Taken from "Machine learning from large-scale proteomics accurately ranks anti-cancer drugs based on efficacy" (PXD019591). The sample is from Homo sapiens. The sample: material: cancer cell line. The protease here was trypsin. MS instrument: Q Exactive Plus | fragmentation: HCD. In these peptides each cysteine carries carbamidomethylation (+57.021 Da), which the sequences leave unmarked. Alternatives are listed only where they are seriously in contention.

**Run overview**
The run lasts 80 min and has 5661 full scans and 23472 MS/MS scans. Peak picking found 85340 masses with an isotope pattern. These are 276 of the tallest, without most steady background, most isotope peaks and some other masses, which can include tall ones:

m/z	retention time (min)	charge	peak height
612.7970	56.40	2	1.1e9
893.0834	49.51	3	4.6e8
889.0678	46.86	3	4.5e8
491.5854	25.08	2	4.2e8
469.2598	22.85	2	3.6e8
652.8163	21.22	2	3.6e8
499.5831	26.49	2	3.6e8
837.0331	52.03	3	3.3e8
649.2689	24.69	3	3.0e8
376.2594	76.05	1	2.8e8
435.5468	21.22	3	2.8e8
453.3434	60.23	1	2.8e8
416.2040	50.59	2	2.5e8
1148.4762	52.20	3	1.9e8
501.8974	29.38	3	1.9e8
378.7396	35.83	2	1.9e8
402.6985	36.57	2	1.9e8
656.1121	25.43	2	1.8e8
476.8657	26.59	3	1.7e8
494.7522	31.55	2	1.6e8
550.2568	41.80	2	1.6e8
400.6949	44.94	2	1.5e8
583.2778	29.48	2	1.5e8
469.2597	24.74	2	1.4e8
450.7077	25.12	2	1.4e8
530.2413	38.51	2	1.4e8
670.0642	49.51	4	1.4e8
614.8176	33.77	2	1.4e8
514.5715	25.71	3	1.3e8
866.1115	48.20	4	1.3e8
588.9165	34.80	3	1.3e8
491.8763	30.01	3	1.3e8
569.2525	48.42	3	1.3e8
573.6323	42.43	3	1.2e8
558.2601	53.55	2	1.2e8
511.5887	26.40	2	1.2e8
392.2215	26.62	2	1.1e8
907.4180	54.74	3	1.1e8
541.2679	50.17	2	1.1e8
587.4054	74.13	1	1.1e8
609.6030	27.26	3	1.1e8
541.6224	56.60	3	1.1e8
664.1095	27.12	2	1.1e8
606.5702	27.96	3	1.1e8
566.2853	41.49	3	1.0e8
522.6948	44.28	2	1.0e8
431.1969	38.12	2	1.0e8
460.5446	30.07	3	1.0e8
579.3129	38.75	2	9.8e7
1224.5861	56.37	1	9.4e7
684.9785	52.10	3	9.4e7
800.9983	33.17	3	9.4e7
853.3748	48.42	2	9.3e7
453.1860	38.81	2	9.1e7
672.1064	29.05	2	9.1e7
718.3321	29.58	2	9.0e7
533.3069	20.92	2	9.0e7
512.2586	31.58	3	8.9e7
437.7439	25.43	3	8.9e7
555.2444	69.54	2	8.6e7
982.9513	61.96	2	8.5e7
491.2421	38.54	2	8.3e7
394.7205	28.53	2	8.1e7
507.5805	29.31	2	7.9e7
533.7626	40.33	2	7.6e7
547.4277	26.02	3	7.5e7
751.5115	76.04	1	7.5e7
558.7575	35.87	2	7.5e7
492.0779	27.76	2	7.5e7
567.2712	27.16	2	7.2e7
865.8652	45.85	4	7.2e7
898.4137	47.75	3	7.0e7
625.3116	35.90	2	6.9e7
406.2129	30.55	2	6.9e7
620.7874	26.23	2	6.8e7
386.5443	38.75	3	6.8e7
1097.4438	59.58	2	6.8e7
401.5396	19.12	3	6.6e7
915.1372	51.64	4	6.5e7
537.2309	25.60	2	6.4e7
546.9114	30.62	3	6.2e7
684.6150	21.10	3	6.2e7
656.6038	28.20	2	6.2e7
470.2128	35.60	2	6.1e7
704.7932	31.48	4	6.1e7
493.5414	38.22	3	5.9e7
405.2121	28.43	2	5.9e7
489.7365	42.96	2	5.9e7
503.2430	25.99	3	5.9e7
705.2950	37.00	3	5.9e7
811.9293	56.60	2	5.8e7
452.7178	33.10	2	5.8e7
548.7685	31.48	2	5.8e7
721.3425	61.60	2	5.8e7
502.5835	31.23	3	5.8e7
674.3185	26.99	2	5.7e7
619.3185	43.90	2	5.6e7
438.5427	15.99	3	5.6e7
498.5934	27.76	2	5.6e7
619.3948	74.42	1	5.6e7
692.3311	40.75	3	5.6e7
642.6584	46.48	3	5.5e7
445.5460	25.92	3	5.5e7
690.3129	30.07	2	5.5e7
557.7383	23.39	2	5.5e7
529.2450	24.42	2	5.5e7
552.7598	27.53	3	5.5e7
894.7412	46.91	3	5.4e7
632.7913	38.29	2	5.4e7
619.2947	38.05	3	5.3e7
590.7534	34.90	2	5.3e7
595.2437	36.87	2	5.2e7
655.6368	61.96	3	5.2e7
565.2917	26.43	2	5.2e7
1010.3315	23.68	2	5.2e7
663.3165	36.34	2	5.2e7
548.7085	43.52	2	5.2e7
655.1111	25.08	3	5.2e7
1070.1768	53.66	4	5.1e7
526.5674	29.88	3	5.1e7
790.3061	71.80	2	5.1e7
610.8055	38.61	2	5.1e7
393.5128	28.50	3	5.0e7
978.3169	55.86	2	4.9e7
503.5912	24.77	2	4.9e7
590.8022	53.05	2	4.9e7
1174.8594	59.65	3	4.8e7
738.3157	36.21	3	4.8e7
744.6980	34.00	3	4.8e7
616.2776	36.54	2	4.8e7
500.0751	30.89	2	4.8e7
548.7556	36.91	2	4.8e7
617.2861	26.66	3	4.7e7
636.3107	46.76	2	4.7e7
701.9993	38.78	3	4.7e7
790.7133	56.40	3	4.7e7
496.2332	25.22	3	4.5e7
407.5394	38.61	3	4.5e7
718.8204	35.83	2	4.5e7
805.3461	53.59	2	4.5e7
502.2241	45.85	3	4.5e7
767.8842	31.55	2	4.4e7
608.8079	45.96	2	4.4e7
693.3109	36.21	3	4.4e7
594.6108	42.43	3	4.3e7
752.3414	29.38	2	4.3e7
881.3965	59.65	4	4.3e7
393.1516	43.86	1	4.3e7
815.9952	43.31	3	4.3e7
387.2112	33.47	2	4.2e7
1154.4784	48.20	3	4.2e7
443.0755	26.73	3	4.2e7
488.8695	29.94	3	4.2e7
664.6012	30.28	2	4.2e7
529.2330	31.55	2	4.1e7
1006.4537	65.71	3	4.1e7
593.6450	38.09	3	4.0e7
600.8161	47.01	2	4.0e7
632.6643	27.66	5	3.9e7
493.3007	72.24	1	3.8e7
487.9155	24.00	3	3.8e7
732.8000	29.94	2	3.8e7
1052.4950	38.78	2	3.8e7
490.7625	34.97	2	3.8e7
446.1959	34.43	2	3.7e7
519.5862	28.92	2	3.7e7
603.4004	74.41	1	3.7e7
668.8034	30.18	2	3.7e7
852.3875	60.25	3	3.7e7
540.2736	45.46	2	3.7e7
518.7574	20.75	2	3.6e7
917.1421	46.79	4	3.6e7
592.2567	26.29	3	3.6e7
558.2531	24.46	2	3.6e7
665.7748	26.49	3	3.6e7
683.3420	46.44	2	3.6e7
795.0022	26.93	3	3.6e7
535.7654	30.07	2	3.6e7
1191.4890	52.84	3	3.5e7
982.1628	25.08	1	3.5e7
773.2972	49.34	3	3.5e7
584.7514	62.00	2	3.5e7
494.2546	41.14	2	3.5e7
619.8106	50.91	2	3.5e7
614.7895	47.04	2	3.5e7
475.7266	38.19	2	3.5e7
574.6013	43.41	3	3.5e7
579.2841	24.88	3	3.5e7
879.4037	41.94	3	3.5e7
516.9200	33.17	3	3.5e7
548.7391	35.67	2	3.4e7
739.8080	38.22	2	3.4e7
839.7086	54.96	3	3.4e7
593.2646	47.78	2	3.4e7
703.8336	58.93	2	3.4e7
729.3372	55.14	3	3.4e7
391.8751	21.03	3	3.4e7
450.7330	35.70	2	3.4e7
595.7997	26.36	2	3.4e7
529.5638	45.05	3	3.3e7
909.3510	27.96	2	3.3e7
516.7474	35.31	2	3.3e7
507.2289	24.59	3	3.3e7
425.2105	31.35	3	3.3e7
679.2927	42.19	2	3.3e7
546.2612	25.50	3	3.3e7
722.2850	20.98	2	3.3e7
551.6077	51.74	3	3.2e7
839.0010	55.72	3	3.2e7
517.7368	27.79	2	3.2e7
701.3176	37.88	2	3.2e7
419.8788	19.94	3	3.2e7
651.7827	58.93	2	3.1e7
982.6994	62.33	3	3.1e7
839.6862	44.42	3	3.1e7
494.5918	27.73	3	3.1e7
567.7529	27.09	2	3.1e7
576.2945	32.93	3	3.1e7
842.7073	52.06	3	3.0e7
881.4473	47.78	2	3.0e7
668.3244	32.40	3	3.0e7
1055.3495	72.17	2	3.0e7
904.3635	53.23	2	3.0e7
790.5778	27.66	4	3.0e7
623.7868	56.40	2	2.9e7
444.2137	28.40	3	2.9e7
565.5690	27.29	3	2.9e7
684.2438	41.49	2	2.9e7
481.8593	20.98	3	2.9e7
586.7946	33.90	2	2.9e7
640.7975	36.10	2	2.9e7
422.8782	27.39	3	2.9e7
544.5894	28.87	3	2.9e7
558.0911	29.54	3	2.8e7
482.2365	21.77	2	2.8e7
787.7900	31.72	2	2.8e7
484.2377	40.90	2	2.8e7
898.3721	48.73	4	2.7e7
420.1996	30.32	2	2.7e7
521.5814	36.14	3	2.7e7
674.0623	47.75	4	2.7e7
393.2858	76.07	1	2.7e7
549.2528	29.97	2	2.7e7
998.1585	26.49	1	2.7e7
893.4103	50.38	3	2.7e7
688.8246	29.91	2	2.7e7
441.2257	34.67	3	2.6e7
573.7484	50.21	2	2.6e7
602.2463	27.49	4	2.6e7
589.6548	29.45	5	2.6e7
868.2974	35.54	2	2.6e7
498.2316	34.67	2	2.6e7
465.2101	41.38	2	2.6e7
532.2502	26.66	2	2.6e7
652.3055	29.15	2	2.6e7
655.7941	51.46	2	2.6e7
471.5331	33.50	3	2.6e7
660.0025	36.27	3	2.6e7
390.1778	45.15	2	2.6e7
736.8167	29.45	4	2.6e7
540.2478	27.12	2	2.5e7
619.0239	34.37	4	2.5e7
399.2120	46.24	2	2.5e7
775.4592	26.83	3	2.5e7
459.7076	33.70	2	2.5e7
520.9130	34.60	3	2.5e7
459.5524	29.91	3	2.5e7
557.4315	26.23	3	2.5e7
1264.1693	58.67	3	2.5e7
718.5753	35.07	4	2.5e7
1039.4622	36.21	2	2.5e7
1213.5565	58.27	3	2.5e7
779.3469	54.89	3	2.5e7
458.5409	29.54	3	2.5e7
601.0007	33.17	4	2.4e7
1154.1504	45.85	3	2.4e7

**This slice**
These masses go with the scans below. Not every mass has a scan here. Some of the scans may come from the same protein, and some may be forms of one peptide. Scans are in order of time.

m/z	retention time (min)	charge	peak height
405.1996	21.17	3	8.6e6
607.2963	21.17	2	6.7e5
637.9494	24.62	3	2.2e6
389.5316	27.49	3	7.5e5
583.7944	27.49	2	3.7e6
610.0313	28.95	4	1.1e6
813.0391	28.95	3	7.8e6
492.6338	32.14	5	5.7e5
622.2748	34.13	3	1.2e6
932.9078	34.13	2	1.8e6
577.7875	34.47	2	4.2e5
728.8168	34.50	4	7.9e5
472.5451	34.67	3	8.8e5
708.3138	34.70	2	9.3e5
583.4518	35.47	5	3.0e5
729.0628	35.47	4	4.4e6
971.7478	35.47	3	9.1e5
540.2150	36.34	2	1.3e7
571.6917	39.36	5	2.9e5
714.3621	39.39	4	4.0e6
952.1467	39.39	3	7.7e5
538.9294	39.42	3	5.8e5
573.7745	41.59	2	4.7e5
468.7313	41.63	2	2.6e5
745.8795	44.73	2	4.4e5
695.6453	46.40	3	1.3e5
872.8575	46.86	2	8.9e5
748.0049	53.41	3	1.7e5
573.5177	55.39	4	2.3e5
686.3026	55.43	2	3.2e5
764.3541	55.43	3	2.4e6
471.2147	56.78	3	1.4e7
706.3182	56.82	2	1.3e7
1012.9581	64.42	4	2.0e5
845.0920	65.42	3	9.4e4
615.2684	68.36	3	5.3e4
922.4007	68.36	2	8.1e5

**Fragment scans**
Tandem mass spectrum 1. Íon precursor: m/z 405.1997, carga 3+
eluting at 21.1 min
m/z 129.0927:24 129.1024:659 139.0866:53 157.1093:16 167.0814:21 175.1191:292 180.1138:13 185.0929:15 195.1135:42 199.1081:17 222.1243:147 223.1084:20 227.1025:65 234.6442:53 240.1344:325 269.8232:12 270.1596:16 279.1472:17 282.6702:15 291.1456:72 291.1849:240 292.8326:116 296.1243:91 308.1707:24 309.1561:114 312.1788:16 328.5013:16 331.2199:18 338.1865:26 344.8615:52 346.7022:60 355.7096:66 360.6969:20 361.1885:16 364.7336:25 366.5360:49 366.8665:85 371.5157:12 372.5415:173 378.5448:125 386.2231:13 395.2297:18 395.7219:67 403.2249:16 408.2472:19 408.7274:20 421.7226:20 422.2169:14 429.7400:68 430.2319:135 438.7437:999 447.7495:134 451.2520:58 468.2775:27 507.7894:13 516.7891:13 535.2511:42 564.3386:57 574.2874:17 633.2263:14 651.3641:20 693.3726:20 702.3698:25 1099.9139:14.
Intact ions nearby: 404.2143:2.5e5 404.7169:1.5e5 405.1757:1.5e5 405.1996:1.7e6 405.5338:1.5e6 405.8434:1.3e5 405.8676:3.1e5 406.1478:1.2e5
Suggested sequence: [-17.0265]-QKS[+79.9663]PEIHRR
Match confidence: 99%
Other contenders: nothing close
Explained peaks: {"157.11": "y1-H2O", "175.12": "y1", "199.11": "int. PE-CO", "222.12": "b2-H2O", "223.11": "b2-NH3", "227.10": "int. PE", "234.64": "y3++", "240.13": "b2", "269.82": "y6+++", "282.67": "y4-NH3++", "291.18": "y4++", "309.16": "b3-H3PO4", "331.22": "y2", "346.70": "y5-H2O++", "355.71": "y5++", "372.54": "parent-H3PO4+++", "395.23": "y6-H2O++", "395.72": "y6-NH3++", "438.74": "y7-H3PO4++", "451.25": "y3-NH3", "468.28": "y3", "535.25": "b5-H3PO4", "564.34": "y4-NH3", "633.23": "b5", "693.37": "y5-NH3"}

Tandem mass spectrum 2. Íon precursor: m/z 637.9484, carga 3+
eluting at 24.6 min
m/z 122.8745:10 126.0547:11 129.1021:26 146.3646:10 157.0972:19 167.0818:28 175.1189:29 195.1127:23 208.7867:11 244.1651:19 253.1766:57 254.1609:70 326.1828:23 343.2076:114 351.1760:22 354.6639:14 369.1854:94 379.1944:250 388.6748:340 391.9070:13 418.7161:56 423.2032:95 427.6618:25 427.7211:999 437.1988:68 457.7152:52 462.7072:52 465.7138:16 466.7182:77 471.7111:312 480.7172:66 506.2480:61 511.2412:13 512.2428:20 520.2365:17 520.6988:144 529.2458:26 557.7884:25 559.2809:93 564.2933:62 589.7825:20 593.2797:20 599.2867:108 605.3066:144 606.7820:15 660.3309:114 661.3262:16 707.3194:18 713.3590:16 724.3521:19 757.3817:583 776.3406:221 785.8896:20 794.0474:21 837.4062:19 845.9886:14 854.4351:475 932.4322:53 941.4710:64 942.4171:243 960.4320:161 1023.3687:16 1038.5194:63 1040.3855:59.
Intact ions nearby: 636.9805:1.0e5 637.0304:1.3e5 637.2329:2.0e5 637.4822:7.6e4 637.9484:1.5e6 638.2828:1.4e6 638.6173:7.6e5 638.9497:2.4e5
Suggested sequence: RPDHSGGS[+79.9663]PSPPTSEPAR
Match confidence: 99%
Other contenders: nothing close
Explained peaks: {"175.12": "y1", "195.11": "int. PP", "254.16": "b2", "326.18": "y3-NH3", "343.21": "y3", "351.18": "b3-H2O", "369.19": "b3", "379.19": "y7++", "388.67": "b8-H3PO4++", "418.72": "y8-H2O++", "427.72": "y8++", "437.20": "b9-H3PO4++", "480.72": "b10-H3PO4++", "506.25": "b4", "520.70": "b10-H2O++", "529.25": "b11-H3PO4++", "559.28": "y5", "593.28": "b5", "660.33": "y6", "707.32": "b7", "757.38": "y7", "776.34": "b8-H3PO4", "837.41": "y8-NH3", "854.44": "y8", "941.47": "y9", "960.43": "b10-H3PO4", "1038.52": "y10", "1040.39": "b10-H2O"}

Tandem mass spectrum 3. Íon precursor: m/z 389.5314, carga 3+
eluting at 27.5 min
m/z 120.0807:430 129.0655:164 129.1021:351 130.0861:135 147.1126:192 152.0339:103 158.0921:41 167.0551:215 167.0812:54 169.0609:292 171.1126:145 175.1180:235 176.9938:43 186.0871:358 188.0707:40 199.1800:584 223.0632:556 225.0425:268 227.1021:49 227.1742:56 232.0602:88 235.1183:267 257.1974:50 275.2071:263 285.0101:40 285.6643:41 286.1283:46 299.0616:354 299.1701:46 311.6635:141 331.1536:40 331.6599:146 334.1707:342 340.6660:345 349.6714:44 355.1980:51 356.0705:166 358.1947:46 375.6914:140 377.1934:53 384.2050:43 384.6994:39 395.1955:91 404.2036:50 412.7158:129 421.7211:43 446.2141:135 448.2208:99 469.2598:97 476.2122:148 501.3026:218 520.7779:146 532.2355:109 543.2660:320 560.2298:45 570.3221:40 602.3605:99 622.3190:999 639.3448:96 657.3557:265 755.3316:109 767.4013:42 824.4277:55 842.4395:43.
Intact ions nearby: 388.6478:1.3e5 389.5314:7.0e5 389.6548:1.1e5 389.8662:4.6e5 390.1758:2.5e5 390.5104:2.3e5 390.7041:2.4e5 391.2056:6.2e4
Suggested sequence: ILGQSS[+79.9663]PEKK
Match confidence: 95%
Other contenders: nothing close
Explained peaks: {"129.10": "y1-H2O", "130.09": "y1-NH3", "147.11": "y1", "199.18": "a2", "227.17": "b2", "257.20": "y2-H2O", "275.21": "y2", "285.66": "y5-H3PO4++", "421.72": "y8-H3PO4++", "501.30": "y4", "570.32": "y5-H3PO4", "657.36": "y6-H3PO4", "755.33": "y6", "842.44": "y8-H3PO4"}

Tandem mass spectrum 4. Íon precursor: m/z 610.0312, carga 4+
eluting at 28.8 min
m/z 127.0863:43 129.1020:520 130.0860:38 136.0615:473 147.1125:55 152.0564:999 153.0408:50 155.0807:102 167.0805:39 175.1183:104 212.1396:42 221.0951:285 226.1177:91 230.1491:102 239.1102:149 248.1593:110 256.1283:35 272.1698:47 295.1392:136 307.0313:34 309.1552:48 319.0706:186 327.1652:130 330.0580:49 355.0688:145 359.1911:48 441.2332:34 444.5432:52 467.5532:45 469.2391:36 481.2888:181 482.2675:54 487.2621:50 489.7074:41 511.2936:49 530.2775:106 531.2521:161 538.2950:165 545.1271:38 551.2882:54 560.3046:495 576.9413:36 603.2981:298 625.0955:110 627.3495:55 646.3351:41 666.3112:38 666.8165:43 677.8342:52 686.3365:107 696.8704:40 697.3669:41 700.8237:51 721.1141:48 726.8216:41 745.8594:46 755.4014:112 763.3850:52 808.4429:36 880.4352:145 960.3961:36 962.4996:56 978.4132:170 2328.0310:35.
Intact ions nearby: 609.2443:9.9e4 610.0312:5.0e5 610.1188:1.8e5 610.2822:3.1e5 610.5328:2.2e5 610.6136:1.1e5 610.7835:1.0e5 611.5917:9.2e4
Suggested sequence: TKPTQAAGPSS[+79.9663]PQKPPT[+79.9663]PEETK
Match confidence: 95%
Other contenders: nothing close
Explained peaks: {"129.10": "y1-H2O", "130.09": "y1-NH3", "147.11": "y1", "212.14": "b2-H2O", "226.12": "int. AGP", "230.15": "b2", "248.16": "y2", "309.16": "int. PTQ-H2O", "327.17": "int. PTQ", "359.19": "y3-H2O", "444.54": "y11+++", "469.24": "int. PTQAA", "489.71": "y8++", "538.30": "b5-H2O", "603.30": "y5", "627.35": "b6", "686.34": "y6-H3PO4", "700.82": "y12-H3PO4++", "755.40": "b8", "880.44": "y8-H3PO4", "960.40": "y8-H2O", "978.41": "y8"}

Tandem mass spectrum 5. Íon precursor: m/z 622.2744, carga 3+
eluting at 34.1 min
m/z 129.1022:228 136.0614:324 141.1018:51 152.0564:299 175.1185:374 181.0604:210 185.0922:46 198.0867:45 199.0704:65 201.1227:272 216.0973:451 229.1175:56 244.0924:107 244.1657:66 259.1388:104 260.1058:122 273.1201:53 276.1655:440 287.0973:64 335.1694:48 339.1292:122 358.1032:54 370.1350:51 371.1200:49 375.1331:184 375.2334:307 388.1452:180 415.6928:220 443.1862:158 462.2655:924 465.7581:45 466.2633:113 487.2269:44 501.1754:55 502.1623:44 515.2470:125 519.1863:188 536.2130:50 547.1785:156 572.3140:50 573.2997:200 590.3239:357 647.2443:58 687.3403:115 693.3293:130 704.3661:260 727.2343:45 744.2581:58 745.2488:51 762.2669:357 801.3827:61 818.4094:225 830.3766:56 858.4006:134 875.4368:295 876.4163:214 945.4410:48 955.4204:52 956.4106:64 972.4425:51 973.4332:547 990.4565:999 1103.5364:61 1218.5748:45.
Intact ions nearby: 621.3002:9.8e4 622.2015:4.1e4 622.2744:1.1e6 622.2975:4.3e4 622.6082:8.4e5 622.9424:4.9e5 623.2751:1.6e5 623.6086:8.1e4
Suggested sequence: SQGDMQDLN[+0.9840]GNNQSVTR
Match confidence: 95%
Other contenders: nothing close
Explained peaks: {"175.12": "y1", "198.09": "b2-H2O", "199.07": "b2-NH3", "201.12": "int. VT", "216.10": "b2", "229.12": "int. DL", "244.09": "int. QD", "259.14": "y2-NH3", "260.11": "int. MQ", "273.12": "b3", "276.17": "y2", "287.10": "int. N[+0.9840]GN", "370.14": "b4-H2O", "371.12": "b4-NH3", "375.13": "int. DMQ", "375.23": "y3", "388.15": "b4", "462.27": "y4", "501.18": "b5-H2O", "502.16": "b5-NH3", "519.19": "b5", "572.31": "y5-H2O", "573.30": "y5-NH3", "590.32": "y5", "647.24": "b6", "687.34": "y6-NH3", "704.37": "y6", "744.26": "b7-H2O", "745.25": "b7-NH3", "762.27": "b7", "801.38": "y7-NH3", "818.41": "y7", "858.40": "y8-NH3", "875.44": "y8", "972.44": "y9-H2O", "973.43": "y9-NH3", "990.46": "y9", "1103.54": "y10", "1218.57": "y11"}

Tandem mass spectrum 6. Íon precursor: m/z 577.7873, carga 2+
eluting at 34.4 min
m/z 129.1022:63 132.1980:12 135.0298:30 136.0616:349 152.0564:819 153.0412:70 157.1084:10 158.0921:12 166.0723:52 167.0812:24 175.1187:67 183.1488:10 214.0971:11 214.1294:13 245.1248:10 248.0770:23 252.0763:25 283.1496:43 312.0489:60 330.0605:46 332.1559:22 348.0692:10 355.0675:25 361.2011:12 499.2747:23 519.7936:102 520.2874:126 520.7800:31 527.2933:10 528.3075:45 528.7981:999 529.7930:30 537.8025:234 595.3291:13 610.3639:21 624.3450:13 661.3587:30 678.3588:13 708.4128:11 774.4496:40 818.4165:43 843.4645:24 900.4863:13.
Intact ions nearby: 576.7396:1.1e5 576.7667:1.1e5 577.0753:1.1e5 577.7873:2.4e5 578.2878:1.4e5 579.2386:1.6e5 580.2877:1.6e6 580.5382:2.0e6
Suggested sequence: RGS[+79.9663]IGAALSSR
Match confidence: 99%
Other contenders: nothing close
Explained peaks: {"157.11": "y1-H2O", "158.09": "y1-NH3", "175.12": "y1", "214.13": "b2", "245.12": "y2-NH3", "283.15": "b3-H3PO4", "332.16": "y3-NH3", "528.80": "parent-H3PO4++", "595.33": "b7-H3PO4", "661.36": "y7", "708.41": "b8-H3PO4", "774.45": "y8", "843.46": "y9-H3PO4", "900.49": "y10-H3PO4"}

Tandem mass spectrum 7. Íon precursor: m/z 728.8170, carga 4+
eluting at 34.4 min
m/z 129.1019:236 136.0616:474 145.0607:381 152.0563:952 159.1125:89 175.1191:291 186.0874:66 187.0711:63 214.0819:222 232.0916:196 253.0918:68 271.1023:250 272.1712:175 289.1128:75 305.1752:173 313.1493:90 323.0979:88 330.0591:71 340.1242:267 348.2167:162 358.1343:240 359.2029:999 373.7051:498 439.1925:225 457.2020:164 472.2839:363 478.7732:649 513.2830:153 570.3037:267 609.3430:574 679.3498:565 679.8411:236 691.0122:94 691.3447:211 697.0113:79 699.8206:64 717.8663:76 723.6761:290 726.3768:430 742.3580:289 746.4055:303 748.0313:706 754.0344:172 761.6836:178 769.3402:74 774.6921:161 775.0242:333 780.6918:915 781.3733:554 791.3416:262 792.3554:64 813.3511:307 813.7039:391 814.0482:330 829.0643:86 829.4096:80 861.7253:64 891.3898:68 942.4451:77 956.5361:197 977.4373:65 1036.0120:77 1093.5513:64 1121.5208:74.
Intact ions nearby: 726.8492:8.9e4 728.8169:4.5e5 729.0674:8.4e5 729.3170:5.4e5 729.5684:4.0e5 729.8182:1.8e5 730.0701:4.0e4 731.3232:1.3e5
Suggested sequence: SGSGSVGNGSSRYS[+79.9663]PSQNS[+79.9663]PIHHIPSR
Match confidence: 55%
Other contenders: SGSGSVGNGSS[+79.9663]RYSPSQNS[+79.9663]PIHHIPSR, probability 10%; SGSGSVGNGS[+79.9663]SRYSPSQNS[+79.9663]PIHHIPSR, probability 10%; SGSGS[+79.9663]VGNGSSRYSPSQNS[+79.9663]PIHHIPSR, probability 10%
These differ only in where the modification sits.
Explained peaks (top candidate): {"145.06": "b2", "175.12": "y1", "214.08": "b3-H2O", "232.09": "b3", "271.10": "b4-H2O", "289.11": "b4", "305.18": "y5++", "313.15": "int. PSQ", "358.13": "b5-H2O", "359.20": "y3", "373.71": "y6++", "457.20": "b6-H2O", "472.28": "y4", "478.77": "y8++", "513.28": "y9-H3PO4++", "570.30": "y10-H3PO4++", "609.34": "y5", "726.38": "y13-H3PO4++", "746.41": "y6", "813.35": "y21+++", "956.54": "y8"}

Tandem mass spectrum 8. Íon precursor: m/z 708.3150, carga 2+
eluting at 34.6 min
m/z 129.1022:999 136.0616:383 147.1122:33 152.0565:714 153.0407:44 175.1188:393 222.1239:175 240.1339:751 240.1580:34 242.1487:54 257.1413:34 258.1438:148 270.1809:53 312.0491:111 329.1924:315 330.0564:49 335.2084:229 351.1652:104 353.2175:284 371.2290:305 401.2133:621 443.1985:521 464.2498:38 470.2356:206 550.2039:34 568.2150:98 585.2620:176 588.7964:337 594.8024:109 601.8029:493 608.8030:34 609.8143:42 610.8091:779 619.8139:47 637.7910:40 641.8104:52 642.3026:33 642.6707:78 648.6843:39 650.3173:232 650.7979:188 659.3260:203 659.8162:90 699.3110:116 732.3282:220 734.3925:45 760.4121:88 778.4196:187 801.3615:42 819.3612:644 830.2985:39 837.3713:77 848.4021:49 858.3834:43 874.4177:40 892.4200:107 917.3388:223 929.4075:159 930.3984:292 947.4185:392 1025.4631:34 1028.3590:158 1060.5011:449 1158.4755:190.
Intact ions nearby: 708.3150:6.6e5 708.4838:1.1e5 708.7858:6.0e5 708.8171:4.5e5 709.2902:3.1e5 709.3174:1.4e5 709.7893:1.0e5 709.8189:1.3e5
Suggested sequence: EKLQSFDS[+79.9663]PER
Match confidence: 99%
Other contenders: nothing close
Explained peaks: {"175.12": "y1", "240.13": "b2-H2O", "242.15": "int. LQ", "258.14": "b2", "353.22": "b3-H2O", "371.23": "b3", "401.21": "y3", "470.24": "y4-H3PO4", "550.20": "y4-H2O", "568.22": "y4", "585.26": "y5-H3PO4", "594.80": "y10-H3PO4++", "659.33": "parent-H3PO4++", "699.31": "parent-H2O++", "732.33": "y6-H3PO4", "819.36": "y7-H3PO4", "830.30": "y6", "848.40": "b7", "917.34": "y7", "947.42": "y8-H3PO4", "1028.36": "y8-NH3", "1060.50": "y9-H3PO4", "1158.48": "y9"}

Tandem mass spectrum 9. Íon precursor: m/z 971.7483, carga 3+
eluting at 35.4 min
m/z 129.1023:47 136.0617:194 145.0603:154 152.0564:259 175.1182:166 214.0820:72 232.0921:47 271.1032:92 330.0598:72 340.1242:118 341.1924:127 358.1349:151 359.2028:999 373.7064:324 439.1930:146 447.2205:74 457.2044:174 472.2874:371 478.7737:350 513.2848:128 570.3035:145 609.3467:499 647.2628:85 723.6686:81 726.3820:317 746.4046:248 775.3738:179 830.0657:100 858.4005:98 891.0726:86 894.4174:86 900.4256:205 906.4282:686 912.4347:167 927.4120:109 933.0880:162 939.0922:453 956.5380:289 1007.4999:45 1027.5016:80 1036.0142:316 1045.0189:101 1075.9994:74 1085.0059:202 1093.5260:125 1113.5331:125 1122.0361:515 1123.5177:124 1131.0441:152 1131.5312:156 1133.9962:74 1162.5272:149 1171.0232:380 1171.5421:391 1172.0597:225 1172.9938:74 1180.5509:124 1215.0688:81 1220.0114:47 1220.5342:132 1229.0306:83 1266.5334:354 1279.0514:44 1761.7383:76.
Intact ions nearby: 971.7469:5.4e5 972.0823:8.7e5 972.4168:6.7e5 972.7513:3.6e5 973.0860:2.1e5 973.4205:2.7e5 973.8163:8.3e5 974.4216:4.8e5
Suggested sequence: SGSGSVGN[+0.9840]GS[+79.9663]SRYSPSQNS[+79.9663]PIHHIPSR
Match confidence: 90%
Other contenders: nothing close
Explained peaks: {"145.06": "b2", "175.12": "y1", "214.08": "b3-H2O", "232.09": "b3", "271.10": "b4-H2O", "341.19": "y3-H2O", "358.13": "b5-H2O", "359.20": "y3", "373.71": "y6++", "457.20": "b6-H2O", "472.29": "y4", "478.77": "y8++", "513.28": "y9-H3PO4++", "570.30": "y10-H3PO4++", "609.35": "y5", "647.26": "b8", "726.38": "y13-H3PO4++", "746.40": "y6", "775.37": "y13++", "939.09": "parent-H3PO4+++", "956.54": "y8", "1085.01": "y19-H3PO4++", "1134.00": "y19++", "1171.02": "y21-H3PO4++", "1220.01": "y21++", "1229.03": "b24-H3PO4++", "1266.53": "b14-H3PO4"}

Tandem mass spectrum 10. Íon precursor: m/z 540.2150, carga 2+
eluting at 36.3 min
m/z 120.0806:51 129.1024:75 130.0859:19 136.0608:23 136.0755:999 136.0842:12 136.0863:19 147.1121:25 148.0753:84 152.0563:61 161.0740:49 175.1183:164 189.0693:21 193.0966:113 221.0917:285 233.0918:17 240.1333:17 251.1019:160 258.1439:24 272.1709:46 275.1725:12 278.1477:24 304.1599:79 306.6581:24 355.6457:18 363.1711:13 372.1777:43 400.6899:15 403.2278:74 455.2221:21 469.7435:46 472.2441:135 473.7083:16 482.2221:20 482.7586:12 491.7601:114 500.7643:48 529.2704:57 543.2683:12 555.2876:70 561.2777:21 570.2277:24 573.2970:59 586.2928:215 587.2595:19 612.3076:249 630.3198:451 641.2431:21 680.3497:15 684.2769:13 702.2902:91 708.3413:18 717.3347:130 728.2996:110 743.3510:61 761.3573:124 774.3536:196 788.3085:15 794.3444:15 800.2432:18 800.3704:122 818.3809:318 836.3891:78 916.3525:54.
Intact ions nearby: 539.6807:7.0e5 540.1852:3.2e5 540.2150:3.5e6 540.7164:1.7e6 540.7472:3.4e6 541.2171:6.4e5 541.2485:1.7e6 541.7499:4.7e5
Suggested sequence: YGMGTS[+79.9663]VER
Match confidence: 98%
Other contenders: nothing close
Explained peaks: {"136.08": "imm(Y)", "161.07": "int. GM-CO", "175.12": "y1", "189.07": "int. GM", "193.10": "a2", "221.09": "b2", "304.16": "y2", "355.65": "y6-H2O++", "403.23": "y3", "472.24": "y4-H3PO4", "570.23": "y4", "573.30": "y5-H3PO4", "630.32": "y6-H3PO4", "728.30": "y6", "761.36": "y7-H3PO4", "818.38": "y8-H3PO4", "916.35": "y8"}

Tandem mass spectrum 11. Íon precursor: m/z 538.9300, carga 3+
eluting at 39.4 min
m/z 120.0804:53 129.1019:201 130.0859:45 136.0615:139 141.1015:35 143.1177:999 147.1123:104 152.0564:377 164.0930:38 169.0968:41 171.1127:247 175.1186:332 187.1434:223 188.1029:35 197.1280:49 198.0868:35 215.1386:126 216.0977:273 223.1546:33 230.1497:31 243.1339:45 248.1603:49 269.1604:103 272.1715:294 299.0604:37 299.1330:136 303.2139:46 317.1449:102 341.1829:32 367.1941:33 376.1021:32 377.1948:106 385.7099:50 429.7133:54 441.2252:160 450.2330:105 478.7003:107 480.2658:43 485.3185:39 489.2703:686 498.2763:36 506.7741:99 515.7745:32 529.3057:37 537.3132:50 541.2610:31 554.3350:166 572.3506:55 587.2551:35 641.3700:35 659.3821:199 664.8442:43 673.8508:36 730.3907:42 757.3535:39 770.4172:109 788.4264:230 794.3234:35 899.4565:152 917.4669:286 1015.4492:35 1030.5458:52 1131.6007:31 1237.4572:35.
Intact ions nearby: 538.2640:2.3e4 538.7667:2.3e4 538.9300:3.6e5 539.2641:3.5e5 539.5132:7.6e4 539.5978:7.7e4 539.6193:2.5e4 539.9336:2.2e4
Suggested sequence: GITNTLEESSS[+79.9663]LKR
Match confidence: 75%
Other contenders: GITNTLEESS[+79.9663]SLKR, probability 20%
These differ only in where the modification sits.
Explained peaks (top candidate): {"143.12": "a2", "171.11": "b2", "175.12": "y1", "299.13": "int. TNT-H2O", "303.21": "y2", "317.14": "int. TNT", "485.32": "y4-H3PO4", "515.77": "y9-H3PO4++", "572.35": "y5-H3PO4", "659.38": "y6-H3PO4", "673.85": "y12-H3PO4++", "730.39": "y13-H3PO4++", "757.35": "y6", "788.43": "y7-H3PO4", "917.47": "y8-H3PO4", "1015.45": "y8", "1030.55": "y9-H3PO4", "1131.60": "y10-H3PO4"}

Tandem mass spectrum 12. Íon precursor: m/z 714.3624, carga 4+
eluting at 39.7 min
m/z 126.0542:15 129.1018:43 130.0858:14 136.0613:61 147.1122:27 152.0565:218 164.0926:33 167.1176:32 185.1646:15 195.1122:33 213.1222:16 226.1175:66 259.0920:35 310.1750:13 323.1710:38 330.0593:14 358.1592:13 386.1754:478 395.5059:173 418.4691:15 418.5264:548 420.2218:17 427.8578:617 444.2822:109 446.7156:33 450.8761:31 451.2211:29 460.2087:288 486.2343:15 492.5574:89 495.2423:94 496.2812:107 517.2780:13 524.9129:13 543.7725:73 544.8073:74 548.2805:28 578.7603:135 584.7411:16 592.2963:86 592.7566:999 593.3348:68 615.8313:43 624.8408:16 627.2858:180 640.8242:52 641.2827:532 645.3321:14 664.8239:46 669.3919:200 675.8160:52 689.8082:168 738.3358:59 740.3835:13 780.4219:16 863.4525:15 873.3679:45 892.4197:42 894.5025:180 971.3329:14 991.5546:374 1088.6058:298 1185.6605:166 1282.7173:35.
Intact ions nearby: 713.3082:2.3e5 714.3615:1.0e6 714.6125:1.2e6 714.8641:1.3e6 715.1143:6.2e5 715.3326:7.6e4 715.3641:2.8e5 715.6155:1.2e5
Suggested sequence: VISHDRDS[+79.9663]PPPPPPPPPPPQPQPSLK
Match confidence: 85%
Other contenders: VIS[+79.9663]HDRDSPPPPPPPPPPPQPQPSLK, probability 15%
These differ only in where the modification sits.
Explained peaks (top candidate): {"129.10": "y1-H2O", "130.09": "y1-NH3", "147.11": "y1", "167.12": "int. PP-CO", "185.16": "a2", "195.11": "int. PP", "226.12": "int. PQ", "323.17": "int. PPQ", "395.51": "b10+++", "420.22": "int. PPPQ", "427.86": "b11+++", "444.28": "y4", "446.72": "b8-H3PO4++", "460.21": "b12+++", "492.56": "b13+++", "495.24": "b9-H3PO4++", "496.28": "y9++", "517.28": "int. PPPPQ", "524.91": "b14+++", "543.77": "b10-H3PO4++", "544.81": "y10++", "548.28": "int. PPQPQ", "592.30": "b11-H3PO4++", "592.76": "b10++", "593.33": "y11++", "640.82": "b12-H3PO4++", "641.28": "b11++", "645.33": "int. PPPQPQ", "669.39": "y6", "689.81": "b12++", "738.34": "b13++", "780.42": "y7-NH3", "892.42": "b8-H3PO4", "894.50": "y8", "991.55": "y9", "1088.61": "y10", "1185.66": "y11", "1282.72": "y12"}

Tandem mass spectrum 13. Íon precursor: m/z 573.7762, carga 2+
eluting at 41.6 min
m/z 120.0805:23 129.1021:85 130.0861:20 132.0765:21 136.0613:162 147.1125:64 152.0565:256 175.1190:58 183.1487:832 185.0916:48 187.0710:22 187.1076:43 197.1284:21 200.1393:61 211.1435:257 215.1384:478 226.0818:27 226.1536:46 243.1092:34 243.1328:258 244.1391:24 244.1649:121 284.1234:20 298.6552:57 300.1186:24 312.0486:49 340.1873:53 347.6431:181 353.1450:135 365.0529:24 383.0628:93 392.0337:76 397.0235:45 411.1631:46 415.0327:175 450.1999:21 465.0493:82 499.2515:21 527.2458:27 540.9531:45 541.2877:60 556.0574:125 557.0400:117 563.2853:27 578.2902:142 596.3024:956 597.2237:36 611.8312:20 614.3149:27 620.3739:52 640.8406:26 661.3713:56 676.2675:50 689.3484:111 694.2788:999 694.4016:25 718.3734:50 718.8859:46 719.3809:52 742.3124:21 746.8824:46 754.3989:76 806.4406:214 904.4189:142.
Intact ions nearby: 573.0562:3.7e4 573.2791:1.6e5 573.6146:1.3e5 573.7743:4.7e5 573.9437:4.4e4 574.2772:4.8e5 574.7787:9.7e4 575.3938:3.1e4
Suggested sequence: IEPIPGES[+79.9663]PK
Match confidence: 99%
Other contenders: nothing close
Explained peaks: {"129.10": "y1-H2O", "130.09": "y1-NH3", "147.11": "y1", "183.15": "int. PI-CO", "187.07": "int. GE", "211.14": "int. PI", "215.14": "a2", "226.15": "y2-H2O", "243.13": "b2", "244.14": "b2 M+1", "244.16": "y2", "284.12": "int. PGE", "298.66": "y6-H3PO4++", "340.19": "b3", "347.64": "y6++", "411.16": "y3", "499.25": "y5-H3PO4", "596.30": "y6-H3PO4", "597.22": "y5", "676.27": "y6-H2O", "694.28": "y6", "718.37": "b7-H2O", "806.44": "y8-H3PO4", "904.42": "y8"}

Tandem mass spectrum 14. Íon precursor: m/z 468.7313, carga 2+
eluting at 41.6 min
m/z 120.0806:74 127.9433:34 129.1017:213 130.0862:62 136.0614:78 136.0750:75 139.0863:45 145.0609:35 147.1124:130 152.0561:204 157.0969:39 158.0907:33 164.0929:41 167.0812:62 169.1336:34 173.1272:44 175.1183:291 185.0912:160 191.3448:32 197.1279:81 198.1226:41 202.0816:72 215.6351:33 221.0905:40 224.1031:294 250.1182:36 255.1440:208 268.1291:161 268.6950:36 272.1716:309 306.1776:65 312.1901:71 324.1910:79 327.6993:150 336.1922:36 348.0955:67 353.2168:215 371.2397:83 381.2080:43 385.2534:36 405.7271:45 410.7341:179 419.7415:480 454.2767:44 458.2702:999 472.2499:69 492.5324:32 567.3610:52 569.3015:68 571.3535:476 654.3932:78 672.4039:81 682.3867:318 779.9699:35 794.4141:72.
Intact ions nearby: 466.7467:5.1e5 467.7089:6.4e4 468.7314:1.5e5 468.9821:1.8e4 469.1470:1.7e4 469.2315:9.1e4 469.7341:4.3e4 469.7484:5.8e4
Suggested sequence: S[+79.9663]PTLSVPR
Match confidence: 95%
Other contenders: nothing close
Explained peaks: {"158.09": "y1-NH3", "167.08": "b2-H3PO4", "169.13": "int. VP-CO", "175.12": "y1", "197.13": "int. VP", "255.14": "y2-NH3", "268.13": "b3-H3PO4", "272.17": "y2", "312.19": "int. PTL", "327.70": "y6-H2O++", "348.10": "b3-H2O", "371.24": "y3", "381.21": "b4-H3PO4", "419.74": "parent-H3PO4++", "458.27": "y4", "571.35": "y5", "654.39": "y6-H2O", "672.40": "y6"}

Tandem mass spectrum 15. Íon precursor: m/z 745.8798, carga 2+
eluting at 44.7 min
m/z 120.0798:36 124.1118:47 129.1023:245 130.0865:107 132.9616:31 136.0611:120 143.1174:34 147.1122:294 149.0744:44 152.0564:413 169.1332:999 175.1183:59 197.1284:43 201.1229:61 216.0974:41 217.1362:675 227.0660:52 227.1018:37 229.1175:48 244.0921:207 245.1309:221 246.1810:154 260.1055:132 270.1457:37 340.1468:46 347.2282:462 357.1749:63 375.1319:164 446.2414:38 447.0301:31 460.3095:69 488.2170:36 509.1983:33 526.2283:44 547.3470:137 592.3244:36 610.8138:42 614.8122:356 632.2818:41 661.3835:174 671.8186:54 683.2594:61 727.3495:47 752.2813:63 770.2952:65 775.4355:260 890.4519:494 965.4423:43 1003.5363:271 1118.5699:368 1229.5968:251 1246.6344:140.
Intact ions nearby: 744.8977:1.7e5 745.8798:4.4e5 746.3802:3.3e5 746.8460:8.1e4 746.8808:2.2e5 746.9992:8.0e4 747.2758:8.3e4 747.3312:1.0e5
Suggested sequence: LMQDLDNNSITVK
Match confidence: 99%
Other contenders: nothing close
Explained peaks: {"129.10": "y1-H2O", "130.09": "y1-NH3", "147.11": "y1", "201.12": "int. SI", "216.10": "int. QD-CO", "217.14": "a2", "229.12": "int. DL", "244.09": "int. QD", "245.13": "b2", "246.18": "y2", "260.11": "int. MQ", "347.23": "y3", "357.17": "int. QDL", "375.13": "int. MQD", "460.31": "y4", "488.22": "b4", "547.35": "y5", "614.81": "y11-H2O++", "661.38": "y6", "775.44": "y7", "890.45": "y8", "1003.54": "y9", "1118.57": "y10", "1229.60": "y11-NH3", "1246.63": "y11"}

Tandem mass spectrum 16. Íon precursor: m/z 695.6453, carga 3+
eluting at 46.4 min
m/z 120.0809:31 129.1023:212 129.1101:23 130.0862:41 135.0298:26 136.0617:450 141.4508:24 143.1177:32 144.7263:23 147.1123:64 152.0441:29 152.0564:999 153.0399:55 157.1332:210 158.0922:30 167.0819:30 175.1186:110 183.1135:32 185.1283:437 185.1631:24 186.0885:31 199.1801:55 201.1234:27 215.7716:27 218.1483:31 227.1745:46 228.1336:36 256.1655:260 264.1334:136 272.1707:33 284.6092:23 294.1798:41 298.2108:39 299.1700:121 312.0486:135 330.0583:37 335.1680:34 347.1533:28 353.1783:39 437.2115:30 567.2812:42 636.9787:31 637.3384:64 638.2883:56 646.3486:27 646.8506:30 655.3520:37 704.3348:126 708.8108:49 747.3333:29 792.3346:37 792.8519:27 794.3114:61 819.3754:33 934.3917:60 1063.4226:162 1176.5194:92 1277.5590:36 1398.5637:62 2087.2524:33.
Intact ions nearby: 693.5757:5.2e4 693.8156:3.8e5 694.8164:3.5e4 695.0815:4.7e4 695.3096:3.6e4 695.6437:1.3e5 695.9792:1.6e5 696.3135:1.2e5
Suggested sequence: IAALNAS[+79.9663]STIEDDHEGSFK
Match confidence: 65%
Other contenders: IAALNASS[+79.9663]TIEDDHEGSFK, probability 35%
These differ only in where the modification sits.
Explained peaks (top candidate): {"120.08": "imm(F)", "129.10": "y1-H2O", "130.09": "y1-NH3", "147.11": "y1", "157.13": "a2", "185.13": "b2", "256.17": "b3", "294.18": "y2", "299.17": "int. ALN", "567.28": "y5", "704.33": "y6", "819.38": "y7", "934.39": "y8", "1063.42": "y9", "1176.52": "y10", "1277.56": "y11"}

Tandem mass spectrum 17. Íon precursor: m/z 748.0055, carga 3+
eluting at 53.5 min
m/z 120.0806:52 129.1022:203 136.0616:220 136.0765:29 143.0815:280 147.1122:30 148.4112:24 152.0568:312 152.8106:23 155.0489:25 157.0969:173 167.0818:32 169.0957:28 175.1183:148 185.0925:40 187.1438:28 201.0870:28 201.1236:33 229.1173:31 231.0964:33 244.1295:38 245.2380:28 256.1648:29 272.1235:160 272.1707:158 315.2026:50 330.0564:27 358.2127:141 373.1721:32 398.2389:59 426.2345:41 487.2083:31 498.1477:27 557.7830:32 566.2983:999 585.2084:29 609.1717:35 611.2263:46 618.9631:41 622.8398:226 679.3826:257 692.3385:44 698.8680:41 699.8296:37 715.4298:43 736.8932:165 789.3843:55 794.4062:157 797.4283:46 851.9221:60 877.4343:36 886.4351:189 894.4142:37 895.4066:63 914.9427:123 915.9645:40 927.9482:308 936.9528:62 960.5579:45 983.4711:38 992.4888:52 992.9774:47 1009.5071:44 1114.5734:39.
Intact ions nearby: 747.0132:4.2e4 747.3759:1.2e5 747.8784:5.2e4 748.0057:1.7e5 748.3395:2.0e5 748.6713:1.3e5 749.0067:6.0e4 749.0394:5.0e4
Suggested sequence: AAETS[+79.9663]DDDLIPFGDRPTVSR
Match confidence: 98%
Other contenders: nothing close
Explained peaks: {"120.08": "imm(F)", "143.08": "b2", "175.12": "y1", "201.09": "int. AE", "201.12": "int. TV", "229.12": "int. DL", "231.10": "int. ET", "244.13": "a3", "272.12": "b3", "358.21": "y6++", "373.17": "b4", "557.78": "y10-NH3++", "566.30": "y10++", "622.84": "y11++", "679.38": "y12++", "715.43": "y6", "736.89": "y13++", "794.41": "y14++", "851.92": "y15++", "886.44": "y16-H3PO4++", "936.95": "y17-H3PO4++", "1114.57": "y10-NH3"}

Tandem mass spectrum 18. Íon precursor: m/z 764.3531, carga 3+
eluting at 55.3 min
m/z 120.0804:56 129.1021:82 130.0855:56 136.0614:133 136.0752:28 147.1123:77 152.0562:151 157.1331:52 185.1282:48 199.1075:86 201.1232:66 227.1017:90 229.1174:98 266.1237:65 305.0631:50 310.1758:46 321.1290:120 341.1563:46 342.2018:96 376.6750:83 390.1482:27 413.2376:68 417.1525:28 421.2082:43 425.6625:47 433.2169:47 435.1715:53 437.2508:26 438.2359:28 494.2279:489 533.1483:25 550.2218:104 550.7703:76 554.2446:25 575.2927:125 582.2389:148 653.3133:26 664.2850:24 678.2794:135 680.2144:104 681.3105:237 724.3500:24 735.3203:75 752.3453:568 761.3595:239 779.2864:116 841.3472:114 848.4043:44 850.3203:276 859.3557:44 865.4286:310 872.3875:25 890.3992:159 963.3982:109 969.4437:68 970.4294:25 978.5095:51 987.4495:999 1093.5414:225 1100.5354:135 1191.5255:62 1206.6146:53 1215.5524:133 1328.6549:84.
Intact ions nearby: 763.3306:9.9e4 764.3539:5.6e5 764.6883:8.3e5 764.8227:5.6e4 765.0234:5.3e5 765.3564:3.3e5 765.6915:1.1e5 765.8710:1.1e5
Suggested sequence: S[+79.9663]HNNFVAILDLPEGEHQYK
Match confidence: 99%
Other contenders: nothing close
Explained peaks: {"120.08": "imm(F)", "129.10": "y1-H2O", "130.09": "y1-NH3", "136.08": "imm(Y)", "147.11": "y1", "157.13": "int. AI-CO", "185.13": "int. AI", "199.11": "int. PE-CO", "201.12": "int. LD-CO", "227.10": "int. PE", "229.12": "int. LD", "266.12": "int. HQ", "305.06": "b2", "310.18": "y2", "321.13": "b3-H3PO4", "341.16": "b6-H3PO4++", "342.20": "int. ILD", "376.68": "b7-H3PO4++", "390.15": "b6++", "413.24": "int. AILD", "417.15": "b7-NH3++", "421.21": "y3-NH3", "425.66": "b7++", "433.22": "b8-H3PO4++", "435.17": "b4-H3PO4", "438.24": "y3", "494.23": "y8++", "533.15": "b4", "550.22": "int. PEGEH", "550.77": "y9++", "575.29": "y4", "582.24": "b5-H3PO4", "678.28": "int. PEGEHQ", "680.21": "b5", "681.31": "b6-H3PO4", "752.35": "b7-H3PO4", "761.36": "y6", "779.29": "b6", "850.32": "b7", "865.43": "b8-H3PO4", "872.39": "y7-H2O", "890.40": "y7", "963.40": "b8", "969.44": "y8-H2O", "970.43": "y8-NH3", "978.51": "b9-H3PO4", "987.45": "y8", "1093.54": "b10-H3PO4", "1100.54": "y9", "1191.53": "b10", "1206.61": "b11-H3PO4", "1215.55": "y10", "1328.65": "y11"}

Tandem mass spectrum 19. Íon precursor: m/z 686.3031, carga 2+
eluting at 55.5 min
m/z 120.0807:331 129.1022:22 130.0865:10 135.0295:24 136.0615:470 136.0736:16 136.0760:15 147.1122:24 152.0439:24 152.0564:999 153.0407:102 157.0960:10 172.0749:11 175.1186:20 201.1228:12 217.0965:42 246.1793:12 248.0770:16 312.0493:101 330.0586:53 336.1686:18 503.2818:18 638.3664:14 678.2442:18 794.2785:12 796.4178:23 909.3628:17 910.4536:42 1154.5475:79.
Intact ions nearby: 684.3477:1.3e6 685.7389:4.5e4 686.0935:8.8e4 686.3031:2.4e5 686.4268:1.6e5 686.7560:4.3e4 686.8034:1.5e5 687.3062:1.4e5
Suggested sequence: FS[+79.9663]FNSSYNVVK
Match confidence: 99%
Other contenders: nothing close
Explained peaks: {"120.08": "imm(F)", "129.10": "y1-H2O", "130.09": "y1-NH3", "136.08": "imm(Y)", "147.11": "y1", "217.10": "b2-H3PO4", "246.18": "y2", "796.42": "y7", "910.45": "y8"}

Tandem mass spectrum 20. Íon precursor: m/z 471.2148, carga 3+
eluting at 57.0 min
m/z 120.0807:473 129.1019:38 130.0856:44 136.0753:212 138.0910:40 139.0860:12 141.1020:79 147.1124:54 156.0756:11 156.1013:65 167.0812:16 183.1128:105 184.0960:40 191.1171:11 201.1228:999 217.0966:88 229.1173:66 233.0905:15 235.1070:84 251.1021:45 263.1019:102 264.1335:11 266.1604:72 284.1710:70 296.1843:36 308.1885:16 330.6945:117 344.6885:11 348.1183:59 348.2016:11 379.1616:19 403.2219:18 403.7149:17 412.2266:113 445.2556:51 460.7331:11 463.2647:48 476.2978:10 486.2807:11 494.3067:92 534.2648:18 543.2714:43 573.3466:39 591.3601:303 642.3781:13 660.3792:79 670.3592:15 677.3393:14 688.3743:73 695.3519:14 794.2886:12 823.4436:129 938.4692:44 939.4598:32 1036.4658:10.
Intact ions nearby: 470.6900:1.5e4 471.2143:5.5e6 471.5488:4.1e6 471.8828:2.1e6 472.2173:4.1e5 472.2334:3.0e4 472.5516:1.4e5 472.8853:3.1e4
Suggested sequence: DLFDYS[+79.9663]PPLHK
Match confidence: 99%
Other contenders: nothing close
Explained peaks: {"120.08": "imm(F)", "129.10": "y1-H2O", "130.09": "y1-NH3", "136.08": "imm(Y)", "147.11": "y1", "201.12": "a2", "229.12": "b2", "235.11": "int. FD-CO", "263.10": "int. FD", "266.16": "y2-H2O", "284.17": "y2", "296.18": "y5++", "330.69": "y6-H3PO4++", "348.20": "int. PLH", "412.23": "y7-H3PO4++", "445.26": "int. PPLH", "476.30": "y4-H2O", "494.31": "y4", "543.27": "y9-H3PO4++", "591.36": "y5", "660.38": "y6-H3PO4", "823.44": "y7-H3PO4", "938.47": "y8-H3PO4"}

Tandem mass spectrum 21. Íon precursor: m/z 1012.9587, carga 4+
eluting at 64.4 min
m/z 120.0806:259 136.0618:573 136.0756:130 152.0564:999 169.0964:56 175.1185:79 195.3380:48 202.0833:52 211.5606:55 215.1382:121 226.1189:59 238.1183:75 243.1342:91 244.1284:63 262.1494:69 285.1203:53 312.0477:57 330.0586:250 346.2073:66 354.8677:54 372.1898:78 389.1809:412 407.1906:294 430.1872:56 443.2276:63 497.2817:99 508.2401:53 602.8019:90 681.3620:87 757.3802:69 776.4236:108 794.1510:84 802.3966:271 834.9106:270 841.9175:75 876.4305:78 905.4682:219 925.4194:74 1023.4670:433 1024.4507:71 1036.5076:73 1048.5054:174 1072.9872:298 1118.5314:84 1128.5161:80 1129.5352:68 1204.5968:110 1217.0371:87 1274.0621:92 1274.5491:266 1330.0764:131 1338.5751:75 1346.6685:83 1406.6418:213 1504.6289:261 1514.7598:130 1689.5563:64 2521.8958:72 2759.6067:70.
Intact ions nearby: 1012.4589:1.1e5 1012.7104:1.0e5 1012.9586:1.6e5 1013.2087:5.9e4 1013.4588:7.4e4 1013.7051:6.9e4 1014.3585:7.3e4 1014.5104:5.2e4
Suggested sequence: ELFASALSNDLLQNCQVS[+79.9663]EEDGRGEPAMESSQIVSR as its M+2 isotope
Match confidence: 75%
Other contenders: ELFASALSNDLLQN[+0.9840]CQVS[+79.9663]EEDGRGEPAMESSQIVSR as its M+1 isotope, probability 10%
The 1 Da shift has two readings: isotope or deamidation.
Explained peaks (top candidate): {"120.08": "imm(F)", "175.12": "y1", "215.14": "a2", "243.13": "b2", "262.15": "y2", "372.19": "b3-H2O", "443.23": "b4-H2O", "602.80": "y11++", "776.42": "y7", "802.40": "y15++", "905.47": "y8", "1023.47": "y19-H3PO4++", "1036.51": "y9", "1072.99": "y20-H3PO4++", "1204.60": "y11", "1217.04": "y22-H3PO4++", "1274.06": "y23-H3PO4++"}

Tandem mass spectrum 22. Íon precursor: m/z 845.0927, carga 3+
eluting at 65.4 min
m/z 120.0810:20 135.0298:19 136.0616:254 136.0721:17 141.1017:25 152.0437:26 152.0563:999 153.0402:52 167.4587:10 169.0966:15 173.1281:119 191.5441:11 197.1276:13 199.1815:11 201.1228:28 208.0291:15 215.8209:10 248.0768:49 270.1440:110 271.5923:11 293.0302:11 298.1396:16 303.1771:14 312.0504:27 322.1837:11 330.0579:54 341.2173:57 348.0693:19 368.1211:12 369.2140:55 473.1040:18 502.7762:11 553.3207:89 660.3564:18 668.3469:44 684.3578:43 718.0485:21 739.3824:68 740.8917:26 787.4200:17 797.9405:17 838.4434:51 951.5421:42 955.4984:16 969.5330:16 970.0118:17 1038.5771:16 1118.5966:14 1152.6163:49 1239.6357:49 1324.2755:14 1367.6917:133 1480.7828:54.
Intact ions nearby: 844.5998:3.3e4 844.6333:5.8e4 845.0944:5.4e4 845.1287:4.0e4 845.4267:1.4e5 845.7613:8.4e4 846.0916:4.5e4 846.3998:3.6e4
Suggested sequence: SIS[+79.9663]VEGSSLLIGASNSLVADHLQR
Match confidence: 90%
Other contenders: S[+79.9663]ISVEGSSLLIGASNSLVADHLQR, probability 5%
These differ only in where the modification sits.
Explained peaks (top candidate): {"173.13": "a2", "201.12": "b2", "270.14": "b3-H3PO4", "303.18": "y2", "368.12": "b3", "369.21": "b4-H3PO4", "553.32": "y4", "668.35": "y5", "684.36": "y13++", "739.38": "y6", "740.89": "y14++", "838.44": "y7", "951.54": "y8", "955.50": "b10-H3PO4", "969.53": "y19++", "1038.58": "y9", "1152.62": "y10", "1239.64": "y11", "1367.69": "y13", "1480.78": "y14"}

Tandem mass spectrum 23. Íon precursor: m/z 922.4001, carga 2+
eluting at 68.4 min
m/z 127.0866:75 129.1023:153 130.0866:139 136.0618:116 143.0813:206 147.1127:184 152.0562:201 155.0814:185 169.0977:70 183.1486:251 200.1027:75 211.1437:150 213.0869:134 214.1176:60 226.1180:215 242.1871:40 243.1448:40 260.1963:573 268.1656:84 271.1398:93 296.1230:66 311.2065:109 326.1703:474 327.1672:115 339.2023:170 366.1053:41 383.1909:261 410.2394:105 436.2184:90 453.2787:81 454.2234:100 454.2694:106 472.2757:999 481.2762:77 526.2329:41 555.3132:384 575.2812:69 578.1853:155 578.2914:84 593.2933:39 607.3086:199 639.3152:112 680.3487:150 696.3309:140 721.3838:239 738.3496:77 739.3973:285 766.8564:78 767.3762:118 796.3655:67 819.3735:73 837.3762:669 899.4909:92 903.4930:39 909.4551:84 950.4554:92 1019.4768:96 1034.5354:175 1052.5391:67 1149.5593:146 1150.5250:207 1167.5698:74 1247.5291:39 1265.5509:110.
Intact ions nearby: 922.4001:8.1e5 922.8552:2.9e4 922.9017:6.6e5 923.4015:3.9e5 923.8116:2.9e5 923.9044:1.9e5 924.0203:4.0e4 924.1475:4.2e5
Suggested sequence: AAAGPLDMS[+79.9663]LPST[+79.9663]PDIK
Match confidence: 95%
Other contenders: nothing close
Explained peaks: {"127.09": "int. GP-CO", "129.10": "y1-H2O", "130.09": "y1-NH3", "143.08": "b2", "147.11": "y1", "155.08": "int. GP", "183.15": "int. PL-CO", "200.10": "int. AAG", "211.14": "int. PL", "213.09": "int. PD", "214.12": "b3", "226.12": "int. AGP", "242.19": "y2-H2O", "243.14": "a4", "260.20": "y2", "268.17": "int. GPL", "271.14": "b4", "326.17": "int. PLD", "339.20": "int. AGPL", "366.11": "int. PST[+79.9663]", "383.19": "int. GPLD", "453.28": "a6", "454.27": "y4-H2O", "472.28": "y4", "481.28": "b6", "555.31": "y5-H3PO4", "578.19": "int. PST[+79.9663]PD", "578.29": "b7-H2O", "738.35": "y13-H3PO4++", "739.40": "y7-H3PO4", "766.86": "y14-H3PO4++", "796.37": "b9-H3PO4", "837.38": "y7", "909.46": "b10-H3PO4", "950.46": "y8", "1019.48": "y9-H3PO4", "1150.53": "y10-H3PO4", "1265.55": "y11-H3PO4"}

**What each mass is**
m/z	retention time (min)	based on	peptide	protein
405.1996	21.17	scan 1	[-17.0265]-QKS[+79.9663]PEIHRR	BCLAF1
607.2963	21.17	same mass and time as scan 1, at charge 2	[-17.0265]-QKS[+79.9663]PEIHRR	BCLAF1
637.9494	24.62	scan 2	RPDHSGGS[+79.9663]PSPPTSEPAR	SNIP1
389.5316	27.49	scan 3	ILGQSS[+79.9663]PEKK	ARID4A
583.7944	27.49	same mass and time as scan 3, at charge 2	ILGQSS[+79.9663]PEKK	ARID4A
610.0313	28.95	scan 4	TKPTQAAGPSS[+79.9663]PQKPPT[+79.9663]PEETK	XRCC1
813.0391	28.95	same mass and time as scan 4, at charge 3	TKPTQAAGPSS[+79.9663]PQKPPT[+79.9663]PEETK	XRCC1
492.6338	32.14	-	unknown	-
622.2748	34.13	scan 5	SQGDMQDLN[+0.9840]GNNQSVTR	STAT3
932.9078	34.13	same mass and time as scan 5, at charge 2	SQGDMQDLN[+0.9840]GNNQSVTR	STAT3
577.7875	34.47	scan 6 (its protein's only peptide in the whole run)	RGS[+79.9663]IGAALSSR	ZNF839 (rests on one peptide)
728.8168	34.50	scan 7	SGSGSVGNGSSRYS[+79.9663]PSQNS[+79.9663]PIHHIPSR (site uncertain)	BCLAF1
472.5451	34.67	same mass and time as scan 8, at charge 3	EKLQSFDS[+79.9663]PER	RBM6
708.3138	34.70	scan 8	EKLQSFDS[+79.9663]PER	RBM6
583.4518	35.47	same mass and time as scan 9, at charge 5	SGSGSVGN[+0.9840]GS[+79.9663]SRYSPSQNS[+79.9663]PIHHIPSR	BCLAF1
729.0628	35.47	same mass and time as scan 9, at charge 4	SGSGSVGN[+0.9840]GS[+79.9663]SRYSPSQNS[+79.9663]PIHHIPSR	BCLAF1
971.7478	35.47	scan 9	SGSGSVGN[+0.9840]GS[+79.9663]SRYSPSQNS[+79.9663]PIHHIPSR	BCLAF1
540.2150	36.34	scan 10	YGMGTS[+79.9663]VER	PDHA1
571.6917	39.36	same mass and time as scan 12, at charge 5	VISHDRDS[+79.9663]PPPPPPPPPPPQPQPSLK (site uncertain)	VIRMA
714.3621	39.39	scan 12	VISHDRDS[+79.9663]PPPPPPPPPPPQPQPSLK (site uncertain)	VIRMA
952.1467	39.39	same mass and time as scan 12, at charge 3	VISHDRDS[+79.9663]PPPPPPPPPPPQPQPSLK (site uncertain)	VIRMA
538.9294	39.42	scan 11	GITNTLEESSS[+79.9663]LKR (site uncertain)	ERCC5
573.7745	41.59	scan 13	IEPIPGES[+79.9663]PK	EIF5B
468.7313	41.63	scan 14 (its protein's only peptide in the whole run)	S[+79.9663]PTLSVPR	MLX (rests on one peptide)
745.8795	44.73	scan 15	LMQDLDNNSITVK	PCM1
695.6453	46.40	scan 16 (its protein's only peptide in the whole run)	IAALNAS[+79.9663]STIEDDHEGSFK (site uncertain)	CABIN1 (rests on one peptide)
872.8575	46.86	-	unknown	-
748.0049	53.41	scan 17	AAETS[+79.9663]DDDLIPFGDRPTVSR	RC3H1
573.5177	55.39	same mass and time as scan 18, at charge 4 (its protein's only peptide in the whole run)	S[+79.9663]HNNFVAILDLPEGEHQYK	PRKAB1 (rests on one peptide)
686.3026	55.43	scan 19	FS[+79.9663]FNSSYNVVK	SFR1
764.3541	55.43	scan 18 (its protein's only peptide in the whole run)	S[+79.9663]HNNFVAILDLPEGEHQYK	PRKAB1 (rests on one peptide)
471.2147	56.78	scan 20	DLFDYS[+79.9663]PPLHK	BCLAF1
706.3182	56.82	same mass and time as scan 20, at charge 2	DLFDYS[+79.9663]PPLHK	BCLAF1
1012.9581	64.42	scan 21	ELFASALSNDLLQNCQVS[+79.9663]EEDGRGEPAMESSQIVSR as its M+2 isotope (uncertain)	PCM1
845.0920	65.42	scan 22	SIS[+79.9663]VEGSSLLIGASNSLVADHLQR (site uncertain)	OFD1
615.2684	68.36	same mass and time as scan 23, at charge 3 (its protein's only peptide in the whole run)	AAAGPLDMS[+79.9663]LPST[+79.9663]PDIK	ATF7 (rests on one peptide)
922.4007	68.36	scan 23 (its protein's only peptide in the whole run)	AAAGPLDMS[+79.9663]LPST[+79.9663]PDIK	ATF7 (rests on one peptide)

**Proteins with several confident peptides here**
- Scans 1, 7, 9 and 20: 3 peptides of Bcl-2-associated transcription factor 1 (BCLAF1, Q9NYF8). These scans cover residues 272-298, 507-517 and 646-654 of its 920 residues.
- Scans 15 and 21: 2 peptides of Pericentriolar material 1 protein (PCM1, Q15154). These scans cover residues 173-208 and 1689-1701 of its 2024 residues.